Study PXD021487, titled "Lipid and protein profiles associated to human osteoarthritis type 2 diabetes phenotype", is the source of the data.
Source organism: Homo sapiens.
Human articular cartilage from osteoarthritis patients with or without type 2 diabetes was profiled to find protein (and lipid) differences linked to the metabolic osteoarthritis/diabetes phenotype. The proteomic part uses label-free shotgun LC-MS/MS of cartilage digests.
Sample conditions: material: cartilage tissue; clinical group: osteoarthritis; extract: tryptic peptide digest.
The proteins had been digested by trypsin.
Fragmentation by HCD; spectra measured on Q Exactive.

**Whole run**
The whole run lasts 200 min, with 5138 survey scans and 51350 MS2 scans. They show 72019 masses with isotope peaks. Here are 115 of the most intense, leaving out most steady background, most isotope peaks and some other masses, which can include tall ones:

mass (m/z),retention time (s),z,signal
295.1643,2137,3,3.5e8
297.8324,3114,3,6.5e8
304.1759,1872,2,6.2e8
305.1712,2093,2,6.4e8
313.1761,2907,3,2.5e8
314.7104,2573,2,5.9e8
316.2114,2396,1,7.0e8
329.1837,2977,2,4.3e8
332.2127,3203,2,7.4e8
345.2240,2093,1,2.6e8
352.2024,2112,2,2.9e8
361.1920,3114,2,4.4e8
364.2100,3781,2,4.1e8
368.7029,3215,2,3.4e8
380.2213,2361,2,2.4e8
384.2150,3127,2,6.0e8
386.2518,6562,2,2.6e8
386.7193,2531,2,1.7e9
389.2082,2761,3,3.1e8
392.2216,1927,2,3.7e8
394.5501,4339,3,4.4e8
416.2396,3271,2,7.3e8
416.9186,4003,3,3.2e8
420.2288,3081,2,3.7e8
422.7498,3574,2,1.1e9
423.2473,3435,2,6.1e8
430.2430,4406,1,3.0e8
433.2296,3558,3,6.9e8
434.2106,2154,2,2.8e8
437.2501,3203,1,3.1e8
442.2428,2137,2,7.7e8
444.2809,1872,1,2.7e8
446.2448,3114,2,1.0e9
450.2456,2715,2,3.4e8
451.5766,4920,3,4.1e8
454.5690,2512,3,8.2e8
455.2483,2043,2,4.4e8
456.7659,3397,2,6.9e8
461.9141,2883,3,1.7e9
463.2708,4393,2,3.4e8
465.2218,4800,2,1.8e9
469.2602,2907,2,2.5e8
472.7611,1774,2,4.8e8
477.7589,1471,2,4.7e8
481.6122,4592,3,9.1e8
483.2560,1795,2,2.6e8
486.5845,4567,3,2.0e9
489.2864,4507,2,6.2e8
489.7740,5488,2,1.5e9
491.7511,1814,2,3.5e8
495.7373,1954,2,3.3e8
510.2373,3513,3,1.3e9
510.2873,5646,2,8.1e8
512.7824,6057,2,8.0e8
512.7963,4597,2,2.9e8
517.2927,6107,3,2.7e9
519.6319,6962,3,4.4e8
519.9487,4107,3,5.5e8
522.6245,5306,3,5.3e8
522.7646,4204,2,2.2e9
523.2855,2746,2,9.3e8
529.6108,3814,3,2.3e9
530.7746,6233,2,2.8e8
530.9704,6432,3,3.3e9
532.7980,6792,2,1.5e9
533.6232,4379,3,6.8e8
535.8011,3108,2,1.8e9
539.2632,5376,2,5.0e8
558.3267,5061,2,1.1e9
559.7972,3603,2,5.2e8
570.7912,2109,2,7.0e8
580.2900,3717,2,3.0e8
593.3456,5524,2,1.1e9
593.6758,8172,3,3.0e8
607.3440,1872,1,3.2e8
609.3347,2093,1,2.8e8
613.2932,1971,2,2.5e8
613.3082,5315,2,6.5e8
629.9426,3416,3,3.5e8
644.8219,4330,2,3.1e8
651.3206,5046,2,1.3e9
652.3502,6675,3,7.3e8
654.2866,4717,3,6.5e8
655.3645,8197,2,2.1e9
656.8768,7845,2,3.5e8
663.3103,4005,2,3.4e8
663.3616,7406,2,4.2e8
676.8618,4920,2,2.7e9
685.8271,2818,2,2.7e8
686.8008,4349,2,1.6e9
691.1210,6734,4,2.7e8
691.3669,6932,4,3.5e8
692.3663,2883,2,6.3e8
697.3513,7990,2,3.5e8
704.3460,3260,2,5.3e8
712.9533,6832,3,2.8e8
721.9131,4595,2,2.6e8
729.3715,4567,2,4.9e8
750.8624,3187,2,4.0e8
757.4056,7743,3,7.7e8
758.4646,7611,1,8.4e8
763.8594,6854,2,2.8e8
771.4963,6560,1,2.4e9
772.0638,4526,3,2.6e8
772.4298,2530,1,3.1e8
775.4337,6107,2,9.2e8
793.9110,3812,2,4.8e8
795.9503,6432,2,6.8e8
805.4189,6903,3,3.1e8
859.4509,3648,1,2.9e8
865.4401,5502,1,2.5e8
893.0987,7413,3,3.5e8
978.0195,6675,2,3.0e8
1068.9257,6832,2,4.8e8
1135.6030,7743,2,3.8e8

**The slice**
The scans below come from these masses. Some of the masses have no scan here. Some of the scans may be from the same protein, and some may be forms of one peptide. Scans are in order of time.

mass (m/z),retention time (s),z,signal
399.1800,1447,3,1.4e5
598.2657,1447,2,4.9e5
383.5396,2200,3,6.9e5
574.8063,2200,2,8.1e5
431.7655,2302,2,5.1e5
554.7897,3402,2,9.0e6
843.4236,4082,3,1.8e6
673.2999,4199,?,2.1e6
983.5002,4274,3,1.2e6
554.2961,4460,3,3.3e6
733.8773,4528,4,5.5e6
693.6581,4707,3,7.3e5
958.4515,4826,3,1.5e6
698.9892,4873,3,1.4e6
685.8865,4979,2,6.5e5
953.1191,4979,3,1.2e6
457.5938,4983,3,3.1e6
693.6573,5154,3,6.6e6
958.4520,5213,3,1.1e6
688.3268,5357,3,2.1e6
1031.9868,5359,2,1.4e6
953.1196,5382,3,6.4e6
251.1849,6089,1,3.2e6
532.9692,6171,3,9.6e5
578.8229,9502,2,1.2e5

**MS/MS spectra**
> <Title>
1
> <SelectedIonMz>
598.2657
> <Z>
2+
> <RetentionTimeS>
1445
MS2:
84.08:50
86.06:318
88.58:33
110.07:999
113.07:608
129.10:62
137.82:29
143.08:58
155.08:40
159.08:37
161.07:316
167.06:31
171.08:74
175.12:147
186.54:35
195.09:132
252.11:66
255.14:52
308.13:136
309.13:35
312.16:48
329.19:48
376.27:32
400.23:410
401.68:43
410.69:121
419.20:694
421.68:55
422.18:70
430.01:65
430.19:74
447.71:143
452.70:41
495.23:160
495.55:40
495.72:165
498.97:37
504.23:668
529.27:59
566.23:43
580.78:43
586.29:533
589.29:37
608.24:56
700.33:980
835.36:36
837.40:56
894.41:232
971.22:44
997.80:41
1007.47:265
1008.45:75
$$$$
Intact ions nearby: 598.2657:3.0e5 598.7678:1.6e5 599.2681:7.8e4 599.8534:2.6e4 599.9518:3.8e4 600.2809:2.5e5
Interpreted peaks:
y1+	175.12
y3+	329.19
y4+	400.23
y5+	529.27
y6+	586.29
y7+	700.33
y8+	837.40
y8++	419.20
y9+	894.41
y9++	447.71
y10+	1007.47
y10++	504.23
y2-NH3+	255.14
y3-NH3+	312.16
y8-NH3++	410.69
y10-H2O++	495.23
y10-NH3++	495.72
a2+	161.07
int. P[Oxidation]G-CO	143.08
int. GP	155.08
int. P[Oxidation]G	171.08
int. GH	195.09
int. HN	252.11
int. P[Oxidation]GH	308.13
int. GHN	309.13
int. P[Oxidation]GHN	422.18
int. P[Oxidation]GHNGE	608.24
imm(H)	110.07
Proposed peptides:
1) GMP[Oxidation]GHNGEAGPR: confident, 99%
Protein: Collagen alpha-1(X) chain (COL10A1, Q03692)

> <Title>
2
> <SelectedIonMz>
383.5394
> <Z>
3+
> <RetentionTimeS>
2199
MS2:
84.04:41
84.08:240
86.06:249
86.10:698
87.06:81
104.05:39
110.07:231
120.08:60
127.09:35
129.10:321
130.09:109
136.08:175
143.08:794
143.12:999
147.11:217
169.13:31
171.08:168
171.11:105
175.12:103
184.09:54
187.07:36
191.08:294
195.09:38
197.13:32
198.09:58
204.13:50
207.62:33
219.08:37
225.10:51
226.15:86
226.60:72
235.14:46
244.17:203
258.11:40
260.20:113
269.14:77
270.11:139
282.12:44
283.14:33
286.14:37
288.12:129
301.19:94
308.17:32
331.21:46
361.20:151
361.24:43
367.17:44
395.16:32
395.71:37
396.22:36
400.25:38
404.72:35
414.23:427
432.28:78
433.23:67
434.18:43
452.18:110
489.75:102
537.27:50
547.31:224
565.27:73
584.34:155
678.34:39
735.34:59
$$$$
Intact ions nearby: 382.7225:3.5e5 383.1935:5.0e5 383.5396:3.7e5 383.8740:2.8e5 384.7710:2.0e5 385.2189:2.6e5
Interpreted peaks:
y1+	147.11
y2+	244.17
y3+	301.19
y4+	414.23
y4++	207.62
y6+	584.34
y7++	361.20
y8++	404.72
y9++	433.23
y10++	489.75
b2+	171.11
b6+	565.27
b6++	283.14
y1-H2O+	129.10
y1-NH3+	130.09
y2-H2O+	226.15
y4-H2O+	396.22
y8-H2O++	395.71
a2+	143.12
a6+	537.27
int. P[Oxidation]G-CO	143.08
int. P[Oxidation]G	171.08
int. HG	195.09
int. SH	225.10
int. P[Oxidation]GS	258.11
int. GSH	282.12
int. HGL	308.17
int. P[Oxidation]GSH	395.16
imm(K-NH3)	84.08
imm(L/I)	86.10
imm(H)	110.07
Proposed peptides:
1) GIP[Oxidation]GSHGLP[Oxidation]GPK: fairly confident, 90%
Protein: Collagen alpha-1(X) chain (COL10A1, Q03692)

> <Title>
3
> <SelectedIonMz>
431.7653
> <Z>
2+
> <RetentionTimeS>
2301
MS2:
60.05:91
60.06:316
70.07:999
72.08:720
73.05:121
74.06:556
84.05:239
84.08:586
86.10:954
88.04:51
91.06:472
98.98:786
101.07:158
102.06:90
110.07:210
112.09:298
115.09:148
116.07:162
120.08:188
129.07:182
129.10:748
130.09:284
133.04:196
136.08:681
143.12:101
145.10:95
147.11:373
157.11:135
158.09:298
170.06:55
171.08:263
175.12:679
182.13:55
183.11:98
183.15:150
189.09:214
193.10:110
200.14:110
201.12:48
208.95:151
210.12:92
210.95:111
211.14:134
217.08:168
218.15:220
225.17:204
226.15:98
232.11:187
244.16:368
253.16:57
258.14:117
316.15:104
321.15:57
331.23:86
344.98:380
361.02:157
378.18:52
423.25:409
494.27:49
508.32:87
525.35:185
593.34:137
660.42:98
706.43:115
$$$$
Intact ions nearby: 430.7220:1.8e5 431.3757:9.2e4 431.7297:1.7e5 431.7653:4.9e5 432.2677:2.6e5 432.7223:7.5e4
Interpreted peaks:
y1+	175.12
y4+	494.27
y5+	593.34
y6+	706.43
b5+	525.35
y1-H2O+	157.11
y1-NH3+	158.09
y2-NH3+	321.15
y3-NH3+	378.18
b2-NH3+	253.16
b4-NH3++	226.15
b5-NH3+	508.32
precursor-NH3++	423.25
imm(V)	72.08
imm(L/I)	86.10
imm(R-NH3)	112.09
imm(Y)	136.08
Proposed peptides:
1) RLVVGYR: confident, 99%
Protein: C-C motif chemokine 16 (CCL16, O15467)

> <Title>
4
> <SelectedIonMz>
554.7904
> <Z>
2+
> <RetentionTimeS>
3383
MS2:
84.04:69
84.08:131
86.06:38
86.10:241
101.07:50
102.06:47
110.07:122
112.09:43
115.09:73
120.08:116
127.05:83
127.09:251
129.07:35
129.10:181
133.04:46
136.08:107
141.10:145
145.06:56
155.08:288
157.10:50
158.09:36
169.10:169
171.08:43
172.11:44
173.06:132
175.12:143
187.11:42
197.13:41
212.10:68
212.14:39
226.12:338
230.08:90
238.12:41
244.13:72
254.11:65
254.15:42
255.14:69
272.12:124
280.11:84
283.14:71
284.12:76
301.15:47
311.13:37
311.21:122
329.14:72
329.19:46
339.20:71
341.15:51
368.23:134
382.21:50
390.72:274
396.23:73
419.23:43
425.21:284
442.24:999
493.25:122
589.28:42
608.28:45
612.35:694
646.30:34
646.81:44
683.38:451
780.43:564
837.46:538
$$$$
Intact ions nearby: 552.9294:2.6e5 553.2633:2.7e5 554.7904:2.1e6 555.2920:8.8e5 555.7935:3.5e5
Interpreted peaks:
y1+	175.12
y3+	329.19
y4+	442.24
y6+	612.35
y7+	683.38
y8+	780.43
y8++	390.72
y9+	837.46
y9++	419.23
b2+	173.06
b3+	272.12
b4+	329.14
y1-NH3+	158.09
y2-NH3+	255.14
y4-NH3+	425.21
y8-NH3++	382.21
b3-H2O+	254.11
b4-H2O+	311.13
a2+	145.06
a3+	244.13
a4+	301.15
int. AG-CO	101.07
int. GP-CO	127.09
int. AG	129.07
int. VG-CO	129.10
int. PA-CO	141.10
int. GP	155.08
int. VG	157.10
int. PA	169.10
int. P[Oxidation]G	171.08
int. GPA	226.12
int. VGP	254.15
int. GPAG	283.14
int. PAGL	339.20
imm(L/I)	86.10
imm(R-NH3)	112.09
Proposed peptides:
1) GDVGPAGLP[Oxidation]GPR: fairly confident, 90%
Protein: Collagen alpha-1(X) chain (COL10A1, Q03692)

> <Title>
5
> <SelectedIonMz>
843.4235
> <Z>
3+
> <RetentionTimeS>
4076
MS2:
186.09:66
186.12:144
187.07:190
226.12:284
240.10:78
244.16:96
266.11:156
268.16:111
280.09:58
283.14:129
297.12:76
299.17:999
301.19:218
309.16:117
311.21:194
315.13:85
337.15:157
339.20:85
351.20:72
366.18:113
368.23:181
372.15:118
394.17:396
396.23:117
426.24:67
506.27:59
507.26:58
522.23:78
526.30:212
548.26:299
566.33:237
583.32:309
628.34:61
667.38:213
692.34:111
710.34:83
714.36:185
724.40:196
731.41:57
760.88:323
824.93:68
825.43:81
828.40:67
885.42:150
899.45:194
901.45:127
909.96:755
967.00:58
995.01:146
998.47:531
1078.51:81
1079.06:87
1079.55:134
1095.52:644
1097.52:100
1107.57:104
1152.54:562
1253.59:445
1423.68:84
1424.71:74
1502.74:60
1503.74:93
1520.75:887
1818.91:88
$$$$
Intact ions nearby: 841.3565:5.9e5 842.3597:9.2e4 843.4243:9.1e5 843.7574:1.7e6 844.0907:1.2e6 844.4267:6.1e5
Interpreted peaks:
y2+	244.16
y3+	301.19
y5+	526.30
y6+	583.32
y7+	714.36
y8+	828.40
y9+	885.42
y10+	998.47
y11+	1095.52
y11++	548.26
y12+	1152.54
y13+	1253.59
y16+	1520.75
y16++	760.88
y17++	824.93
y19+	1818.91
y19++	909.96
y21++	995.01
y23++	1079.06
y24++	1107.57
b2+	187.07
b3+	315.13
b4+	372.15
b8+	710.34
y16-H2O+	1502.74
y19-NH3++	901.45
b3-H2O+	297.12
b6-H2O+	522.23
b8-H2O+	692.34
int. QG	186.09
int. GK	186.12
int. PQ	226.12
int. PGL	268.16
int. QGP	283.14
int. P[Oxidation]GK	299.17
int. PAGL	339.20
int. P[Oxidation]GKP	396.23
int. PGLTG	426.24
int. P[Oxidation]GKPGL	566.33
y17++ M+1	825.43
y23++ M+1	1079.55
y16-H2O+ M+1	1503.74
Proposed peptides:
1) GEQGPAGLP[Oxidation]GKPGLTGPP[Oxidation]GNMGPQGPK: leaning, 75%
2) none of these: doubtful, 25%
Protein: Collagen alpha-1(X) chain (COL10A1, Q03692), if the peptide is right

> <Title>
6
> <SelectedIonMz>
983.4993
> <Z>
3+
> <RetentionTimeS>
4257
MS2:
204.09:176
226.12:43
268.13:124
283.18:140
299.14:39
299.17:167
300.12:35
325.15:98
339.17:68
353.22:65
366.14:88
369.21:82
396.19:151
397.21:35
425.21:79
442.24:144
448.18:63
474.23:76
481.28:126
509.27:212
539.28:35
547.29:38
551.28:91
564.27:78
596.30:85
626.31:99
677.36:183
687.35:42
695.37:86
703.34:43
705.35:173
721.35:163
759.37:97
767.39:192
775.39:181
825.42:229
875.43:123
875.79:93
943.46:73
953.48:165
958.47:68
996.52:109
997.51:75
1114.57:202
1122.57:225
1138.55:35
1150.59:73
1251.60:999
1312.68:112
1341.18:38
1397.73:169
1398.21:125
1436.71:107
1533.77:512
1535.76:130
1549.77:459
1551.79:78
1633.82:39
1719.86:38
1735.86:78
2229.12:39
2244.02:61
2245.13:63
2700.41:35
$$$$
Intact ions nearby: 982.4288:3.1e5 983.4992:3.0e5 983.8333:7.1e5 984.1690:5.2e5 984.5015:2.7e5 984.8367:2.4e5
Interpreted peaks:
y4+	442.24
y9+	825.42
y10+	953.48
y12+	1138.55
y13+	1251.60
y13++	626.31
y15+	1436.71
y16+	1549.77
y16++	775.39
y18+	1735.86
y24++	1122.57
y28++	1312.68
y29++	1341.18
y30++	1397.73
b3+	268.13
b4+	325.15
b8+	705.35
b10+	875.43
y4-NH3+	425.21
b8-H2O+	687.35
b18-H2O+	1551.79
a8+	677.36
int. GPA	226.12
int. P[Oxidation]GQ	299.14
int. P[Oxidation]GK	299.17
int. P[Oxidation]GPA	339.17
int. P[Oxidation]GPAG	396.19
int. P[Oxidation]GIP[Oxidation]	397.21
int. P[Oxidation]GPAGI	509.27
Proposed peptides:
1) GPP[Oxidation]GPP[Oxidation]GIP[Oxidation]GPAGISVP[Oxidation]GKP[Oxidation]GQQGPTGAP[Oxidation]GPR: doubtful, 30%
2) none of these: leaning, 70%
Protein: Collagen alpha-1(X) chain (COL10A1, Q03692), if the peptide is right

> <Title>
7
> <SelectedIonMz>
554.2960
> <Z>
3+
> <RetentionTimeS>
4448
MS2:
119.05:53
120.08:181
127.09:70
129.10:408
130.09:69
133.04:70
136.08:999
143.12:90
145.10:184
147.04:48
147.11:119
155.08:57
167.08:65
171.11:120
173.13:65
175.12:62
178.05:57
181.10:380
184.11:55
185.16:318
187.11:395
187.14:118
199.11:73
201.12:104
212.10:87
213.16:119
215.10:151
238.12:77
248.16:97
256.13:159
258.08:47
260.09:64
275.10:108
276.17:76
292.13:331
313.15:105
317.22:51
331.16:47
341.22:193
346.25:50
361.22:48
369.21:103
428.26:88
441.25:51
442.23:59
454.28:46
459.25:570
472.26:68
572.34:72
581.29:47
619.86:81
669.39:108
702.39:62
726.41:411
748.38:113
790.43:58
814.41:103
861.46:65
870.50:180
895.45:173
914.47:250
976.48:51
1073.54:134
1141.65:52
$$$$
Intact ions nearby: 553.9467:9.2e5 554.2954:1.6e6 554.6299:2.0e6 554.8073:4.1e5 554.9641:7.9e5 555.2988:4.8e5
Interpreted peaks: -
Proposed peptides: unidentified

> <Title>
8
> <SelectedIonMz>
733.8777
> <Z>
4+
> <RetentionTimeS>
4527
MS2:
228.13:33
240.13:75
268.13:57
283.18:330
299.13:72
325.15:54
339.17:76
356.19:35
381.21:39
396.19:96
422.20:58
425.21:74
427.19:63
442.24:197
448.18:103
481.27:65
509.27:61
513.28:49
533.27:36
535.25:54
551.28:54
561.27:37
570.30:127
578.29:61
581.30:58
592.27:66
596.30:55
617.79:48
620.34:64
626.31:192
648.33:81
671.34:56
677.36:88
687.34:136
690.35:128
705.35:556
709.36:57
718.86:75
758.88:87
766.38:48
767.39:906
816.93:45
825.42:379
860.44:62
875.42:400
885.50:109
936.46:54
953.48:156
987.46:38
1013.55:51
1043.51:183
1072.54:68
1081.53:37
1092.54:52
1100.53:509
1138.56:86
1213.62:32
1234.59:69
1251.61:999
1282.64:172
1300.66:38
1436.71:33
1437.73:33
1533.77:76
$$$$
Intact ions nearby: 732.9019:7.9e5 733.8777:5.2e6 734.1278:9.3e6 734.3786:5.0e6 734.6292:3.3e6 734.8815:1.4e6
Interpreted peaks:
y4+	442.24
y5+	513.28
y6+	570.30
y7+	671.34
y9+	825.42
y10+	953.48
y11+	1081.53
y12+	1138.56
y13+	1251.61
y13++	626.31
y14++	690.35
y15+	1436.71
y15++	718.86
y16+	1533.77
y16++	767.39
y17++	816.93
y18++	860.44
b3+	268.13
b4+	325.15
b5+	422.20
b6+	535.25
b7+	592.27
b8+	705.35
b10+	875.42
b12+	1043.51
b13+	1100.53
b14+	1213.62
b15+	1300.66
y4-NH3+	425.21
y10-NH3+	936.46
y12-NH3++	561.27
y13-NH3+	1234.59
y13-NH3++	617.79
y16-NH3++	758.88
b8-H2O+	687.34
b15-H2O+	1282.64
a3+	240.13
a8+	677.36
a13+	1072.54
int. PGK	283.18
int. P[Oxidation]GQ	299.13
int. P[Oxidation]GPA	339.17
int. GKP[Oxidation]G	356.19
int. PP[Oxidation]GI	381.21
int. P[Oxidation]GPAG	396.19
int. P[Oxidation]GQQ	427.19
int. P[Oxidation]GPAGI	509.27
int. P[Oxidation]GPP[Oxidation]GI	551.28
int. PGKP[Oxidation]GQ	581.30
y15+ M+1	1437.73
Proposed peptides:
1) GPP[Oxidation]GPP[Oxidation]GIP[Oxidation]GPAGISVPGKP[Oxidation]GQQGPTGAP[Oxidation]GPR: leaning, 70%
2) none of these: doubtful, 30%
Protein: Collagen alpha-1(X) chain (COL10A1, Q03692), if the peptide is right

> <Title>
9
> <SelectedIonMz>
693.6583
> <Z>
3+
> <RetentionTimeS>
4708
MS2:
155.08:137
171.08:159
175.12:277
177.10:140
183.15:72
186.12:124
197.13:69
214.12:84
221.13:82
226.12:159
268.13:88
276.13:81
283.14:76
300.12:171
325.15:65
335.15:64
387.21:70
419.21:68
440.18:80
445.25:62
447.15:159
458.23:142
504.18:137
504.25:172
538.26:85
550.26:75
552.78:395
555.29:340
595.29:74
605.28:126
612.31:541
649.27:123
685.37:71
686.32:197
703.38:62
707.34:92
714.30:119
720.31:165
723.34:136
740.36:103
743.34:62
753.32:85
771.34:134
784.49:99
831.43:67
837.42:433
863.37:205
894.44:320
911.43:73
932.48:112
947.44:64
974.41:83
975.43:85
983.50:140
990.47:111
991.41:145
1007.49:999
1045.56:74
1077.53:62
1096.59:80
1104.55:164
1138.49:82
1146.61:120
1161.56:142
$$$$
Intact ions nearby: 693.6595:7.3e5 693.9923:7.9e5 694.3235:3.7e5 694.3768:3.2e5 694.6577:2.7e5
Interpreted peaks:
y1+	175.12
y4+	458.23
y5+	555.29
y6+	612.31
y7+	740.36
y8+	837.42
y8++	419.21
y9+	894.44
y10+	1007.49
y10++	504.25
y11+	1104.55
y11++	552.78
y12+	1161.56
b10+	975.43
y5-NH3+	538.26
y6-NH3+	595.29
y7-NH3+	723.34
y10-NH3+	990.47
b10-CH4SO+	911.43
a2+	177.10
int. GP	155.08
int. P[Oxidation]G	171.08
int. PQ	226.12
int. GPP[Oxidation]	268.13
int. GPQ	283.14
int. P[Oxidation]GE	300.12
int. GPP[Oxidation]G	325.15
int. P[Oxidation]GEM[Oxidation]	447.15
int. P[Oxidation]GEM[Oxidation]G	504.18
int. PP[Oxidation]GPQG	550.26
Proposed peptides:
1) GFP[Oxidation]GEM[Oxidation]GPIGPP[Oxidation]GPQGPPGER: tentative, 40%
2) GFP[Oxidation]GEMGP[Oxidation]IGPP[Oxidation]GPQGPPGER: doubtful, 25%
3) none of these: doubtful, 35%
Same sequence; the site is what is uncertain.
Protein: Collagen alpha-1(X) chain (COL10A1, Q03692), if the peptide is right

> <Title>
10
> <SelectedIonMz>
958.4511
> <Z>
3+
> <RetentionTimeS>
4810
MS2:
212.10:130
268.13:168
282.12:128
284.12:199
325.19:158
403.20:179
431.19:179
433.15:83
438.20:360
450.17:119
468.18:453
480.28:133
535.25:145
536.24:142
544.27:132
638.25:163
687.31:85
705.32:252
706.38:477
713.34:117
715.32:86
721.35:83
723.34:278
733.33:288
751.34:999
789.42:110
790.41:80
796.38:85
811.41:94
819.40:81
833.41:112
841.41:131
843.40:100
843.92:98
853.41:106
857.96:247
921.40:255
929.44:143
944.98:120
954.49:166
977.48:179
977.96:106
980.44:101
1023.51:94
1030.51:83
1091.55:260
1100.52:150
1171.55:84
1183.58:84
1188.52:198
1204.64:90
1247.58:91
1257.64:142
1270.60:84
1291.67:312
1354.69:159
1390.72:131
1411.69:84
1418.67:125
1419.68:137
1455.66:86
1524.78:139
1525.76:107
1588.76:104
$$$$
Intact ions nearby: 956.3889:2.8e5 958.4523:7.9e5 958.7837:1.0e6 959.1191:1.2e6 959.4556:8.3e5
Interpreted peaks:
y6+	706.38
y7+	853.41
y9+	1023.51
y15+	1588.76
y16++	843.40
b3+	282.12
b5+	468.18
b7+	638.25
b8+	751.34
b10+	921.40
b13+	1188.52
b16+	1455.66
y12-CH4SO+	1257.64
y13-CH4SO+	1354.69
y16-CH4SO++	811.41
b5-H2O+	450.17
b8-H2O+	733.33
a8+	723.34
int. P[Oxidation]GP	268.13
int. AVM[Oxidation]P[Oxidation]	431.19
int. P[Oxidation]GPP[Oxidation]G	438.20
int. P[Oxidation]GPP[Oxidation]GP	535.25
Proposed peptides:
1) GHSGEP[Oxidation]GLP[Oxidation]GPP[Oxidation]GPP[Oxidation]GPP[Oxidation]GQAVM[Oxidation]P[Oxidation]EGFIK: doubtful, 35%
2) none of these: leaning, 65%
Protein: Collagen alpha-1(X) chain (COL10A1, Q03692), if the peptide is right

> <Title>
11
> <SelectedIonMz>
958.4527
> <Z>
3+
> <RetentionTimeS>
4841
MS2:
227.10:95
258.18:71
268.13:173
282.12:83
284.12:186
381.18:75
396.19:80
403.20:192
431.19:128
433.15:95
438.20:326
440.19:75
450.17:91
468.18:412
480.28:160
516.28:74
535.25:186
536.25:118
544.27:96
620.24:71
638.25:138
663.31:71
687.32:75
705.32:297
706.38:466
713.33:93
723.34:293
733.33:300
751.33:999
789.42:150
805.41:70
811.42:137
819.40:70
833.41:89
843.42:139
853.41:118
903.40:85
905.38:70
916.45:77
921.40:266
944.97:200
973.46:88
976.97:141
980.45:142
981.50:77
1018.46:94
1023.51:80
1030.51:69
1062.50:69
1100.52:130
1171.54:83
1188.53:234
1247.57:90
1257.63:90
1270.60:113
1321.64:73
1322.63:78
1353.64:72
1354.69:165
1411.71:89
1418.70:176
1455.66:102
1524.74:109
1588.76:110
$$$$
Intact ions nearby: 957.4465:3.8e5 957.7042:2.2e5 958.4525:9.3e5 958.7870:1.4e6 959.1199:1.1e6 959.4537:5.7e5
Interpreted peaks:
y6+	706.38
y7+	853.41
y9+	1023.51
y12+	1321.64
y13+	1418.70
y15+	1588.76
y16++	843.42
y19++	976.97
b3+	282.12
b5+	468.18
b7+	638.25
b8+	751.33
b10+	921.40
b11+	1018.46
b13+	1188.53
b16+	1455.66
y7-CH4SO+	789.42
y13-CH4SO+	1354.69
y14-CH4SO+	1411.71
y19-CH4SO++	944.97
b5-H2O+	450.17
b7-H2O+	620.24
b8-H2O+	733.33
b10-H2O+	903.40
a5+	440.19
a8+	723.34
int. P[Oxidation]GP	268.13
int. P[Oxidation]GPP[Oxidation]	381.18
int. PP[Oxidation]GQ	396.19
int. AVM[Oxidation]P[Oxidation]	431.19
int. P[Oxidation]GPP[Oxidation]G	438.20
int. P[Oxidation]GPP[Oxidation]GP	535.25
Proposed peptides:
1) GHSGEP[Oxidation]GLP[Oxidation]GPP[Oxidation]GPP[Oxidation]GPP[Oxidation]GQAVM[Oxidation]P[Oxidation]EGFIK: tentative, 40%
2) none of these: tentative, 60%
Protein: Collagen alpha-1(X) chain (COL10A1, Q03692), if the peptide is right

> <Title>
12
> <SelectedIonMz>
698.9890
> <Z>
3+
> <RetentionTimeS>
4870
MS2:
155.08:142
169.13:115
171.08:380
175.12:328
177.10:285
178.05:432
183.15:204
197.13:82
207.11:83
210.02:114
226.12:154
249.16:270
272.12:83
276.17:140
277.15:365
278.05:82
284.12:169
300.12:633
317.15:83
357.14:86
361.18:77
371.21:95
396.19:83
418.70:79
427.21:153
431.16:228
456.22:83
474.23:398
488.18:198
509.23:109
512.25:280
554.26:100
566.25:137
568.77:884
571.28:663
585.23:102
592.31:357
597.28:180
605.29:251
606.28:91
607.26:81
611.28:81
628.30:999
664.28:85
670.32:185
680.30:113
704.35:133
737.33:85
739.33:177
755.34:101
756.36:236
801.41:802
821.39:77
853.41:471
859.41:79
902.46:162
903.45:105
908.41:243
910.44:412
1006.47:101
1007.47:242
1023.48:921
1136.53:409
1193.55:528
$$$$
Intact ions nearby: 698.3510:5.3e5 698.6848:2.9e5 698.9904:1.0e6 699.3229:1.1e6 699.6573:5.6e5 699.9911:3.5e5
Interpreted peaks:
y1+	175.12
y3+	361.18
y4+	474.23
y5+	571.28
y6+	628.30
y7+	756.36
y8+	853.41
y8++	427.21
y9+	910.44
y10+	1023.48
y10++	512.25
y11+	1136.53
y11++	568.77
y12+	1193.55
y12++	597.28
y4-H2O+	456.22
y5-NH3+	554.26
y6-NH3+	611.28
y7-NH3+	739.33
y8-NH3++	418.70
a2+	177.10
int. GP	155.08
int. P[Oxidation]G	171.08
int. PQ	226.12
int. GP[Oxidation]P[Oxidation]	284.12
int. P[Oxidation]GE	300.12
int. P[Oxidation]GPQ	396.19
int. P[Oxidation]GEM	431.16
int. P[Oxidation]GEMG	488.18
int. P[Oxidation]P[Oxidation]GPQ	509.23
int. P[Oxidation]P[Oxidation]GPQG	566.25
int. P[Oxidation]GEMGP	585.23
Proposed peptides:
1) GFP[Oxidation]GEMGPIGP[Oxidation]P[Oxidation]GPQGPP[Oxidation]GER: tentative, 55%
2) GFPGEM[Oxidation]GPIGP[Oxidation]P[Oxidation]GPQGPP[Oxidation]GER: doubtful, 5%
3) none of these: tentative, 40%
Same sequence; the site is what is uncertain.
Protein: Collagen alpha-1(X) chain (COL10A1, Q03692), if the peptide is right

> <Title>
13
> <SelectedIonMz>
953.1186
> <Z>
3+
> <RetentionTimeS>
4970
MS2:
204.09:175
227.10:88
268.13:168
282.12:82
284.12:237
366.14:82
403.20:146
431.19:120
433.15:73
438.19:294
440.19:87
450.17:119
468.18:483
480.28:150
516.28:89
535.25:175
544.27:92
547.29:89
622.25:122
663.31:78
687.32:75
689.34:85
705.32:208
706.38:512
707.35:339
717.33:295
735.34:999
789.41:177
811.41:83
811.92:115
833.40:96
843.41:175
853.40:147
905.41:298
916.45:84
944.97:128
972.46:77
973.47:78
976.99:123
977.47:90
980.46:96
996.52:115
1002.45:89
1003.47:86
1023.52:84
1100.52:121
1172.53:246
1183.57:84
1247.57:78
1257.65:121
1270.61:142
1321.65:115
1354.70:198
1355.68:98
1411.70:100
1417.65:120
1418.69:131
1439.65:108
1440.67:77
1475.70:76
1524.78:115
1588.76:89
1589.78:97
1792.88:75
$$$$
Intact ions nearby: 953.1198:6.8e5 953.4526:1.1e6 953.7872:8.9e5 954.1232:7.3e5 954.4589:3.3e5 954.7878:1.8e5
Interpreted peaks:
y6+	706.38
y7+	853.40
y9+	1023.52
y12+	1321.65
y13+	1418.69
y14+	1475.70
y15+	1588.76
y16++	843.41
y19++	976.99
b3+	282.12
b5+	468.18
b7+	622.25
b8+	735.34
b10+	905.41
b11+	1002.45
b13+	1172.53
b16+	1439.65
y6-NH3+	689.34
y7-CH4SO+	789.41
y12-CH4SO+	1257.65
y13-CH4SO+	1354.70
y16-CH4SO++	811.41
y19-CH4SO++	944.97
b5-H2O+	450.17
b8-H2O+	717.33
a5+	440.19
int. EP	227.10
int. P[Oxidation]GP	268.13
int. GEP	284.12
int. AVM[Oxidation]P[Oxidation]	431.19
int. P[Oxidation]GPP[Oxidation]G	438.19
int. P[Oxidation]GPP[Oxidation]GP	535.25
y16-CH4SO++ M+1	811.92
Proposed peptides:
1) GHSGEPGLP[Oxidation]GPP[Oxidation]GPP[Oxidation]GPP[Oxidation]GQAVM[Oxidation]P[Oxidation]EGFIK: leaning, 70%
2) none of these: doubtful, 30%
Protein: Collagen alpha-1(X) chain (COL10A1, Q03692), if the peptide is right

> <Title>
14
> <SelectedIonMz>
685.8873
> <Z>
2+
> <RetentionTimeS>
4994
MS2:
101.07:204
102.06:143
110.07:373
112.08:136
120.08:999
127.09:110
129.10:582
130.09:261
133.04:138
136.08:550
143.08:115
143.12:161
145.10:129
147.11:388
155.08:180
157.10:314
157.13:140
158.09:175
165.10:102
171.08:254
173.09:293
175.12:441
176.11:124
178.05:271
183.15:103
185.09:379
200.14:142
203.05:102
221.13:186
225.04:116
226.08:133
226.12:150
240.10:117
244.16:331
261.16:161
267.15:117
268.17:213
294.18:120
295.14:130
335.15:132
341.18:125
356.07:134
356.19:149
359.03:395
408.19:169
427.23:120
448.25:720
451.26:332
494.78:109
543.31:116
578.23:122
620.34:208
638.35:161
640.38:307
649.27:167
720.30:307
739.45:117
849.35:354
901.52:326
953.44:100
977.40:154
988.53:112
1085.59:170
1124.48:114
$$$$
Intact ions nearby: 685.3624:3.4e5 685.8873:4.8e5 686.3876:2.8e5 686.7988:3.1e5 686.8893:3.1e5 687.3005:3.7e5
Interpreted peaks:
y1+	147.11
y2+	294.18
y4+	448.25
y8+	901.52
y8++	451.26
y9+	988.53
y9++	494.78
y10+	1085.59
y10++	543.31
b2+	173.09
y1-H2O+	129.10
y1-NH3+	130.09
b2-H2O+	155.08
b3-H2O+	268.17
a2+	145.10
int. PDK	341.18
int. PSPDKL	638.35
imm(F)	120.08
Proposed peptides:
1) ATLPSPDKLPGFK: confident, 99%
Protein: Ubiquitin-like modifier-activating enzyme 1 (UBA1, P22314)
Probably mixed in: FTFQEAANEC[Carbamidomethyl]R [z=2] - y1+ 175.12, y2+ 335.15, y4+ 578.23, y5+ 649.27, y7+ 849.35, y8+ 977.40, y9+ 1124.48

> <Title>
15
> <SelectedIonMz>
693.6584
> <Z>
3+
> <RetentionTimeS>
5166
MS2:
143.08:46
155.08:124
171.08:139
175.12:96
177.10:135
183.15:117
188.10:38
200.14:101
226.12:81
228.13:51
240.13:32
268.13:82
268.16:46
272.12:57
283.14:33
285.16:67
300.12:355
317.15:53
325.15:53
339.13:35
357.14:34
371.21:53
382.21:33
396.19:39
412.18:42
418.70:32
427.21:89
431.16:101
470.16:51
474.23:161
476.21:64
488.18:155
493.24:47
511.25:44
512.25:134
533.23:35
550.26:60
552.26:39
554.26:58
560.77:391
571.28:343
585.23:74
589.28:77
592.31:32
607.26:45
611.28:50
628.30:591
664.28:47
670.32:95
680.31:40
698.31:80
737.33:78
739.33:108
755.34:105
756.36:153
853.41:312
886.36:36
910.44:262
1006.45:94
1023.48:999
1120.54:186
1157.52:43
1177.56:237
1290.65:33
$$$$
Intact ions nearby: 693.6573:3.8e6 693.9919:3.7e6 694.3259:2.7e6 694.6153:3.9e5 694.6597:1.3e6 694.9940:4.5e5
Interpreted peaks:
y1+	175.12
y4+	474.23
y5+	571.28
y6+	628.30
y7+	756.36
y8+	853.41
y8++	427.21
y9+	910.44
y10+	1023.48
y10++	512.25
y11+	1120.54
y11++	560.77
y12+	1177.56
y12++	589.28
y13+	1290.65
y5-NH3+	554.26
y6-NH3+	611.28
y7-NH3+	739.33
y8-NH3++	418.70
y10-NH3+	1006.45
y11-NH3++	552.26
a2+	177.10
int. P[Oxidation]G-CO	143.08
int. GP	155.08
int. P[Oxidation]G	171.08
int. PQ	226.12
int. GPP[Oxidation]	268.13
int. GPI	268.16
int. GPQ	283.14
int. P[Oxidation]GE	300.12
int. GPP[Oxidation]G	325.15
int. P[Oxidation]GPQ	396.19
int. P[Oxidation]GEM	431.16
int. P[Oxidation]GEMG	488.18
int. PP[Oxidation]GPQ	493.24
int. PP[Oxidation]GPQG	550.26
int. P[Oxidation]GEMGP	585.23
Proposed peptides:
1) GFP[Oxidation]GEMGPIGPP[Oxidation]GPQGPP[Oxidation]GER: tentative, 60%
2) GFPGEM[Oxidation]GPIGPP[Oxidation]GPQGPP[Oxidation]GER: doubtful, 10%
3) none of these: doubtful, 30%
Same sequence; the site is what is uncertain.
Protein: Collagen alpha-1(X) chain (COL10A1, Q03692), if the peptide is right

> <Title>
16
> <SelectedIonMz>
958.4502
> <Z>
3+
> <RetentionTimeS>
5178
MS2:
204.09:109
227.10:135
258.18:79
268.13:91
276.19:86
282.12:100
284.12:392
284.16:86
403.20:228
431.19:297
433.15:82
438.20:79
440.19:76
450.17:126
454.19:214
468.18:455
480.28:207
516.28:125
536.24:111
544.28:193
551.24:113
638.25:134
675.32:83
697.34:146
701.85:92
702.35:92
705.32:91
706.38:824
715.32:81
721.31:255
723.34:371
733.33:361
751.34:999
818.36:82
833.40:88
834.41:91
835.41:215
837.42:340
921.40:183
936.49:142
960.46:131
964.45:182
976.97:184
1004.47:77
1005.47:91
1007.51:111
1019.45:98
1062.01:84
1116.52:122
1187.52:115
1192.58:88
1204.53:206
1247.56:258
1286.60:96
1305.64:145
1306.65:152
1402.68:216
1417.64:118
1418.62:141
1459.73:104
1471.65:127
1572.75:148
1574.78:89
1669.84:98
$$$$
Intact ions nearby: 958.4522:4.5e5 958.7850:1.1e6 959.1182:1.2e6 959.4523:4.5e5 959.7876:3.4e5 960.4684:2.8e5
Interpreted peaks:
y6+	706.38
y7+	837.42
y8+	936.49
y9+	1007.51
y11+	1192.58
y12+	1305.64
y13+	1402.68
y13++	701.85
y14+	1459.73
y15+	1572.75
y16+	1669.84
y16++	835.41
y19++	976.97
y20++	1005.47
y21++	1062.01
b3+	282.12
b5+	468.18
b7+	638.25
b8+	751.34
b10+	921.40
b13+	1204.53
b16+	1471.65
b5-H2O+	450.17
b8-H2O+	733.33
a5+	440.19
a8+	723.34
int. P[Oxidation]P[Oxidation]	227.10
int. P[Oxidation]GP	268.13
int. P[Oxidation]GP[Oxidation]	284.12
int. P[Oxidation]GL	284.16
int. P[Oxidation]GPP[Oxidation]G	438.20
int. P[Oxidation]GP[Oxidation]P[Oxidation]G	454.19
int. P[Oxidation]GP[Oxidation]P[Oxidation]GP	551.24
y13++ M+1	702.35
y12+ M+1	1306.65
Proposed peptides:
1) GHSGEP[Oxidation]GLP[Oxidation]GP[Oxidation]P[Oxidation]GPP[Oxidation]GPP[Oxidation]GQAVMP[Oxidation]EGFIK: leaning, 75%
2) none of these: doubtful, 25%
Protein: Collagen alpha-1(X) chain (COL10A1, Q03692), if the peptide is right

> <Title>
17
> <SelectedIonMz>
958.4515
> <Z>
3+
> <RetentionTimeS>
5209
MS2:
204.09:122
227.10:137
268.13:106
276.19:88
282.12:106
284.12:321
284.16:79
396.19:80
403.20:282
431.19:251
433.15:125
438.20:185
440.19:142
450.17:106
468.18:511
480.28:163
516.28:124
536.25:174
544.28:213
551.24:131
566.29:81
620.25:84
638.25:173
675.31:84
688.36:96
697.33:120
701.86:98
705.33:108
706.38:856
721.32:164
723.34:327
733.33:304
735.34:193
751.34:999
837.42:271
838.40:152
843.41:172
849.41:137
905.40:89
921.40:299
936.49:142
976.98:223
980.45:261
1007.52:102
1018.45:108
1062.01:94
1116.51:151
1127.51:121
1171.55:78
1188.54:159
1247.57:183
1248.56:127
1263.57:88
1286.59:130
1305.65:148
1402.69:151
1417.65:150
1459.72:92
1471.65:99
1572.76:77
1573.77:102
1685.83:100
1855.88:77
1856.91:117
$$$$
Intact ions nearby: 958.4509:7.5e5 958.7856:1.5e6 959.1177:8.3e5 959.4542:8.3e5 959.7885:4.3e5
Interpreted peaks:
y6+	706.38
y7+	837.42
y8+	936.49
y9+	1007.52
y12+	1305.65
y13+	1402.69
y13++	701.86
y14+	1459.72
y15+	1572.76
y16+	1685.83
y16++	843.41
y18+	1855.88
y19++	976.98
y21++	1062.01
b3+	282.12
b5+	468.18
b7+	638.25
b8+	751.34
b10+	921.40
b11+	1018.45
b13+	1188.54
b16+	1471.65
y6-H2O+	688.36
b5-H2O+	450.17
b7-H2O+	620.25
b8-H2O+	733.33
a5+	440.19
int. P[Oxidation]P[Oxidation]	227.10
int. P[Oxidation]GP	268.13
int. P[Oxidation]GP[Oxidation]	284.12
int. P[Oxidation]GL	284.16
int. PP[Oxidation]GQ	396.19
int. P[Oxidation]GPP[Oxidation]G	438.20
int. P[Oxidation]GPP[Oxidation]GP[Oxidation]	551.24
int. PP[Oxidation]GQAV	566.29
y15+ M+1	1573.77
Proposed peptides:
1) GHSGEP[Oxidation]GLP[Oxidation]GPP[Oxidation]GP[Oxidation]P[Oxidation]GPP[Oxidation]GQAVMP[Oxidation]EGFIK: leaning, 75%
2) none of these: doubtful, 25%
Protein: Collagen alpha-1(X) chain (COL10A1, Q03692), if the peptide is right

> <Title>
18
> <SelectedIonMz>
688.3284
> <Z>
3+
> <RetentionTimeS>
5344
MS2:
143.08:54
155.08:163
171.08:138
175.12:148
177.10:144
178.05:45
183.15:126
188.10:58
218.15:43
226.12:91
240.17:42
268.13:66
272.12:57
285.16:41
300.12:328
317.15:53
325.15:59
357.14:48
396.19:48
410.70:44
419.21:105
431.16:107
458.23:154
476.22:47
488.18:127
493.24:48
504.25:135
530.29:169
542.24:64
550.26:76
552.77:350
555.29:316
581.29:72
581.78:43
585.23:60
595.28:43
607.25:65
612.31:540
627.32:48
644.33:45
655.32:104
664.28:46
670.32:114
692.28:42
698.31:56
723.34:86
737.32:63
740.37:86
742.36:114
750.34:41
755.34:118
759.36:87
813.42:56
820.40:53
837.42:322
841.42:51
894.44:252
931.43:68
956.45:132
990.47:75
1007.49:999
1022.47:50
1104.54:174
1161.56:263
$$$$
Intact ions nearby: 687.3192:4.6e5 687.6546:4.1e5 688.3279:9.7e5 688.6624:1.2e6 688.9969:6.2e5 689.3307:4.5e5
Interpreted peaks:
y1+	175.12
y4+	458.23
y5+	555.29
y6+	612.31
y7+	740.37
y8+	837.42
y8++	419.21
y9+	894.44
y10+	1007.49
y10++	504.25
y11+	1104.54
y11++	552.77
y12+	1161.56
y12++	581.29
b7+	692.28
y6-NH3+	595.28
y7-NH3+	723.34
y8-NH3+	820.40
y8-NH3++	410.70
y10-NH3+	990.47
a2+	177.10
a7+	664.28
int. P[Oxidation]G-CO	143.08
int. GP	155.08
int. P[Oxidation]G	171.08
int. PQ	226.12
int. GPP[Oxidation]	268.13
int. P[Oxidation]GE	300.12
int. GPP[Oxidation]G	325.15
int. P[Oxidation]GPQ	396.19
int. P[Oxidation]GEM	431.16
int. P[Oxidation]GEMG	488.18
int. PP[Oxidation]GPQ	493.24
int. PP[Oxidation]GPQG	550.26
int. P[Oxidation]GEMGP	585.23
Proposed peptides:
1) GFP[Oxidation]GEMGPIGPP[Oxidation]GPQGPPGER: tentative, 60%
2) GFPGEM[Oxidation]GPIGPP[Oxidation]GPQGPPGER: doubtful, 5%
3) none of these: doubtful, 35%
Same sequence; the site is what is uncertain.
Protein: Collagen alpha-1(X) chain (COL10A1, Q03692), if the peptide is right

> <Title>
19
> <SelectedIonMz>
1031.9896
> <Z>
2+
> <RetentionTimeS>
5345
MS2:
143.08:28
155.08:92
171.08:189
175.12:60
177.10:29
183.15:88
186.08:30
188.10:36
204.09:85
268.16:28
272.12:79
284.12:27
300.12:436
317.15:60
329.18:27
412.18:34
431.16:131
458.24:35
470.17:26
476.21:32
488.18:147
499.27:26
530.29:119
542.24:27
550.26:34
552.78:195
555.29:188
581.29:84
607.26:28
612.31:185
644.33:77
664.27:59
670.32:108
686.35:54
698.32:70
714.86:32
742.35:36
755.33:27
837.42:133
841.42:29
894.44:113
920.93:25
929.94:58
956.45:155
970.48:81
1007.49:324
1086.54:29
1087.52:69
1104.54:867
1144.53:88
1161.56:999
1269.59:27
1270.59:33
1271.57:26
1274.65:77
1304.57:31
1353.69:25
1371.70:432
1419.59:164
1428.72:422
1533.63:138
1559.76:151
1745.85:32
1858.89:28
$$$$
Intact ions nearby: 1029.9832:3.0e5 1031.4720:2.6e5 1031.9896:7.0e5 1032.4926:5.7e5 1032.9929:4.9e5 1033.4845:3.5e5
Interpreted peaks:
y1+	175.12
y4+	458.24
y5+	555.29
y6+	612.31
y8+	837.42
y9+	894.44
y10+	1007.49
y11+	1104.54
y11++	552.78
y12+	1161.56
y12++	581.29
y13+	1274.65
y14+	1371.70
y14++	686.35
y15+	1428.72
y15++	714.86
y16+	1559.76
y19+	1858.89
y19++	929.94
y11-H2O+	1086.54
y11-NH3+	1087.52
y12-NH3+	1144.53
y14-H2O+	1353.69
y19-H2O++	920.93
a2+	177.10
int. P[Oxidation]G-CO	143.08
int. GP	155.08
int. P[Oxidation]G	171.08
int. GPI	268.16
int. PGE	284.12
int. P[Oxidation]GE	300.12
int. P[Oxidation]GEM	431.16
int. P[Oxidation]GEMG	488.18
int. PP[Oxidation]GPQG	550.26
Proposed peptides:
1) GFP[Oxidation]GEMGPIGPP[Oxidation]GPQGPPGER: leaning, 75%
2) none of these: doubtful, 25%
Protein: Collagen alpha-1(X) chain (COL10A1, Q03692), if the peptide is right

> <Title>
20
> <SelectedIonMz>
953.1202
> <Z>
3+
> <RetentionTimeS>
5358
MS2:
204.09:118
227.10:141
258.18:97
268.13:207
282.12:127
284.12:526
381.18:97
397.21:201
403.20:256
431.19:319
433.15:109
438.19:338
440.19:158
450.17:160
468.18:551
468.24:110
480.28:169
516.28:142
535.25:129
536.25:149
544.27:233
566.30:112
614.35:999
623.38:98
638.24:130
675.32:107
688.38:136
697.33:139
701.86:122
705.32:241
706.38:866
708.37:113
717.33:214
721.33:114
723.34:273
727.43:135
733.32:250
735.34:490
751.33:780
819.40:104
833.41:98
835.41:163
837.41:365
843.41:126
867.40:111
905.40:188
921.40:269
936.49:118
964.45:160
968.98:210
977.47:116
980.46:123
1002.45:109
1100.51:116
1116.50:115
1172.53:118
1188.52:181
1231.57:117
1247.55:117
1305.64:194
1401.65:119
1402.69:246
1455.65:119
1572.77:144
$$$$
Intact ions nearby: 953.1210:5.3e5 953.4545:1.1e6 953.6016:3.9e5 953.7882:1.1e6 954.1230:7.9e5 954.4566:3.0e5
Interpreted peaks:
y6+	706.38
y7+	837.41
y8+	936.49
y12+	1305.64
y13+	1402.69
y13++	701.86
y15+	1572.77
y16++	835.41
y19++	968.98
b3+	282.12
b5+	468.18
b7+	638.24
b8+	751.33
b10+	921.40
b13+	1188.52
b16+	1455.65
y7-H2O+	819.40
b5-H2O+	450.17
b8-H2O+	733.32
b22-NH3++	1002.45
a5+	440.19
a8+	723.34
int. P[Oxidation]GP	268.13
int. P[Oxidation]GPP[Oxidation]	381.18
int. P[Oxidation]GLP[Oxidation]	397.21
int. P[Oxidation]GPP[Oxidation]G	438.19
int. P[Oxidation]GPP[Oxidation]GP	535.25
Proposed peptides:
1) GHSGEP[Oxidation]GLP[Oxidation]GPP[Oxidation]GPP[Oxidation]GPP[Oxidation]GQAVMP[Oxidation]EGFIK: doubtful, 30%
2) none of these: leaning, 70%
Protein: Collagen alpha-1(X) chain (COL10A1, Q03692), if the peptide is right

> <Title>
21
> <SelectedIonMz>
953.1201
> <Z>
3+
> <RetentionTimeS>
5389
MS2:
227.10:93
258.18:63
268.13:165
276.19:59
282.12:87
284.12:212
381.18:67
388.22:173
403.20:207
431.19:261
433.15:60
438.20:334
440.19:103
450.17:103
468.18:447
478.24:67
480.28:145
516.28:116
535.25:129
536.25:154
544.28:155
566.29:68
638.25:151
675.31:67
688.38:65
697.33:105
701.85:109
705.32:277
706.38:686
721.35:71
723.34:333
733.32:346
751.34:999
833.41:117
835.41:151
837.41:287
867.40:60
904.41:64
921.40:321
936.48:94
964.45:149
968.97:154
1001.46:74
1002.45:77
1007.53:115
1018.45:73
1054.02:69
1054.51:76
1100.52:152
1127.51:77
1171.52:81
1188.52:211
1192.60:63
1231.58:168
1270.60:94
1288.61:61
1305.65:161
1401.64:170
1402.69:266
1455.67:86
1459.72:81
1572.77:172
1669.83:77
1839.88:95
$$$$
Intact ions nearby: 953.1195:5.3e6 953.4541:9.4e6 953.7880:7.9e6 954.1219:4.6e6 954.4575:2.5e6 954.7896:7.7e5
Interpreted peaks: -
Proposed peptides: no reliable match

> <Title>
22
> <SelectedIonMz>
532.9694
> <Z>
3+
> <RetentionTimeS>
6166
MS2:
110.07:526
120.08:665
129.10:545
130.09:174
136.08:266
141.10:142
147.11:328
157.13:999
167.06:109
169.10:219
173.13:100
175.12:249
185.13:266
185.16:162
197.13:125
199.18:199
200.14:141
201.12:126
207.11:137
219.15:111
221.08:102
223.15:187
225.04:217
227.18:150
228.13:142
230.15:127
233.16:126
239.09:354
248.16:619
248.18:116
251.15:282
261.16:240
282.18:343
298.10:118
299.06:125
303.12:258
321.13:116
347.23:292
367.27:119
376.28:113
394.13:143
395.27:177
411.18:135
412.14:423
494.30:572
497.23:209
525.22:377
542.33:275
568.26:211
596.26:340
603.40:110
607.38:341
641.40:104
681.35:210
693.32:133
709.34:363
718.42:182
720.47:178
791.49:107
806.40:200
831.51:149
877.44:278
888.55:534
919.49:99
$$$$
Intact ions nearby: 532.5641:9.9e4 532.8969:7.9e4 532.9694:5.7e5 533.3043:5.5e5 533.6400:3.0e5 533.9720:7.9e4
Interpreted peaks:
y1+	147.11
y2+	248.16
y3+	347.23
y4+	494.30
y5+	607.38
y6+	720.47
y7+	791.49
y8+	888.55
b2+	185.13
b5+	596.26
b6+	709.34
b7+	806.40
b8+	877.44
y1-H2O+	129.10
y1-NH3+	130.09
y2-H2O+	230.15
a2+	157.13
a5+	568.26
a6+	681.35
int. PA-CO	141.10
int. PA	169.10
int. VT-CO	173.13
int. II-CO	199.18
int. LN-CO	200.14
int. VT	201.12
int. HL-CO	223.15
int. II	227.18
int. LN	228.13
int. IF-CO	233.16
int. HL	251.15
int. IF	261.16
int. LPA	282.18
int. C[Carbamidomethyl]H	298.10
int. LPAI	395.27
int. C[Carbamidomethyl]HL	411.18
int. NC[Carbamidomethyl]H	412.14
int. LNC[Carbamidomethyl]H	525.22
int. PAIIF	542.33
int. PAIIFV	641.40
imm(H)	110.07
imm(F)	120.08
Proposed peptides:
1) ALNC[Carbamidomethyl]HLPAIIFVTK: confident, 99%
Protein: C-C motif chemokine 16 (CCL16, O15467)

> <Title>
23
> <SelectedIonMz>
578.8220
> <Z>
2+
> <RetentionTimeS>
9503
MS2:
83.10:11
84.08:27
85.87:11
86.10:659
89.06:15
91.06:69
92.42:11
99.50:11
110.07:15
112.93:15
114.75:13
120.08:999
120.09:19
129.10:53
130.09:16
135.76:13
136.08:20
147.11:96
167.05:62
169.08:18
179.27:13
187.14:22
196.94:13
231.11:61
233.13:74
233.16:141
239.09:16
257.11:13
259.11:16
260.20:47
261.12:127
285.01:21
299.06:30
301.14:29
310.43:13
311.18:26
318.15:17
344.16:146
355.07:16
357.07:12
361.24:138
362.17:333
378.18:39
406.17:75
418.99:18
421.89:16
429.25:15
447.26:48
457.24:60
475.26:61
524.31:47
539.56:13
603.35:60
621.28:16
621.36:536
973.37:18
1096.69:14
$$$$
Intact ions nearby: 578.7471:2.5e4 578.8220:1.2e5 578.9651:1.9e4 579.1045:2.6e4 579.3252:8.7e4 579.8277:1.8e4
Interpreted peaks:
y1+	147.11
y2+	260.20
y3+	361.24
y4+	524.31
y5+	621.36
y5++	311.18
y1-H2O+	129.10
y1-NH3+	130.09
y5-H2O+	603.35
b2-NH3+	259.11
b3-NH3+	406.17
int. PY-CO	233.13
int. PY	261.12
int. PYT-H2O	344.16
int. PYT	362.17
int. IPYT	475.26
imm(K-NH3)	84.08
imm(L/I)	86.10
imm(F)	120.08
imm(Y)	136.08
Proposed peptides:
1) QFFIPYTIK: confident, 99%
Protein: Collagen alpha-1(X) chain (COL10A1, Q03692)

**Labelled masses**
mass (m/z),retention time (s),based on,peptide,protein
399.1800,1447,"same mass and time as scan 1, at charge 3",GMP[Oxidation]GHNGEAGPR,COL10A1
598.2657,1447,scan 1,GMP[Oxidation]GHNGEAGPR,COL10A1
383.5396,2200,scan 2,GIP[Oxidation]GSHGLP[Oxidation]GPK,COL10A1
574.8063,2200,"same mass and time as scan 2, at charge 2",GIP[Oxidation]GSHGLP[Oxidation]GPK,COL10A1
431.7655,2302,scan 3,RLVVGYR,CCL16
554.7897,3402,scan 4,GDVGPAGLP[Oxidation]GPR,COL10A1
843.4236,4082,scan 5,GEQGPAGLP[Oxidation]GKPGLTGPP[Oxidation]GNMGPQGPK (uncertain),"COL10A1, if the peptide is right"
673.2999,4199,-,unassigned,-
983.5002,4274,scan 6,GPP[Oxidation]GPP[Oxidation]GIP[Oxidation]GPAGISVP[Oxidation]GKP[Oxidation]GQQGPTGAP[Oxidation]GPR (only a guess),"COL10A1, if the peptide is right"
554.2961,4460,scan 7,unassigned,-
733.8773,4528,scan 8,GPP[Oxidation]GPP[Oxidation]GIP[Oxidation]GPAGISVPGKP[Oxidation]GQQGPTGAP[Oxidation]GPR (uncertain),"COL10A1, if the peptide is right"
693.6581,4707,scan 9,GFP[Oxidation]GEM[Oxidation]GPIGPP[Oxidation]GPQGPPGER (only a guess),"COL10A1, if the peptide is right"
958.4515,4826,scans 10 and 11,GHSGEP[Oxidation]GLP[Oxidation]GPP[Oxidation]GPP[Oxidation]GPP[Oxidation]GQAVM[Oxidation]P[Oxidation]EGFIK (only a guess),"COL10A1, if the peptide is right"
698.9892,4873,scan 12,GFP[Oxidation]GEMGPIGP[Oxidation]P[Oxidation]GPQGPP[Oxidation]GER (uncertain),"COL10A1, if the peptide is right"
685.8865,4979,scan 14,ATLPSPDKLPGFK,UBA1
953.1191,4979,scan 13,GHSGEPGLP[Oxidation]GPP[Oxidation]GPP[Oxidation]GPP[Oxidation]GQAVM[Oxidation]P[Oxidation]EGFIK (uncertain),"COL10A1, if the peptide is right"
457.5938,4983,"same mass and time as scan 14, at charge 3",ATLPSPDKLPGFK,UBA1
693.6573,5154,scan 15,GFP[Oxidation]GEMGPIGPP[Oxidation]GPQGPP[Oxidation]GER (uncertain),"COL10A1, if the peptide is right"
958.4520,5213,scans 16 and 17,GHSGEP[Oxidation]GLP[Oxidation]GPP[Oxidation]GP[Oxidation]P[Oxidation]GPP[Oxidation]GQAVMP[Oxidation]EGFIK (uncertain),"COL10A1, if the peptide is right"
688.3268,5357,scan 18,GFP[Oxidation]GEMGPIGPP[Oxidation]GPQGPPGER (uncertain),"COL10A1, if the peptide is right"
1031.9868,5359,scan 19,GFP[Oxidation]GEMGPIGPP[Oxidation]GPQGPPGER (uncertain),"COL10A1, if the peptide is right"
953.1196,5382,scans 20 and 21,GHSGEP[Oxidation]GLP[Oxidation]GPP[Oxidation]GPP[Oxidation]GPP[Oxidation]GQAVMP[Oxidation]EGFIK (only a guess),"COL10A1, if the peptide is right"
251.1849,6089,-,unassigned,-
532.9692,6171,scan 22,ALNC[Carbamidomethyl]HLPAIIFVTK,CCL16
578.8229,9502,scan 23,QFFIPYTIK,COL10A1

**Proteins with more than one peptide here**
- Scans 1, 2, 4 and 23: 4 peptides of Collagen alpha-1(X) chain (COL10A1, Q03692). These scans cover residues 41-49, 127-138, 350-361 and 431-442 of its 680 residues. Scans 5, 6, 8, 9, 10, 11, 12, 13, 15, 16, 17, 18, 19 and 20 may belong here too.
- Scans 3 and 22: 2 peptides of C-C motif chemokine 16 (CCL16, O15467). These scans cover residues 49-55 and 57-70 of its 120 residues.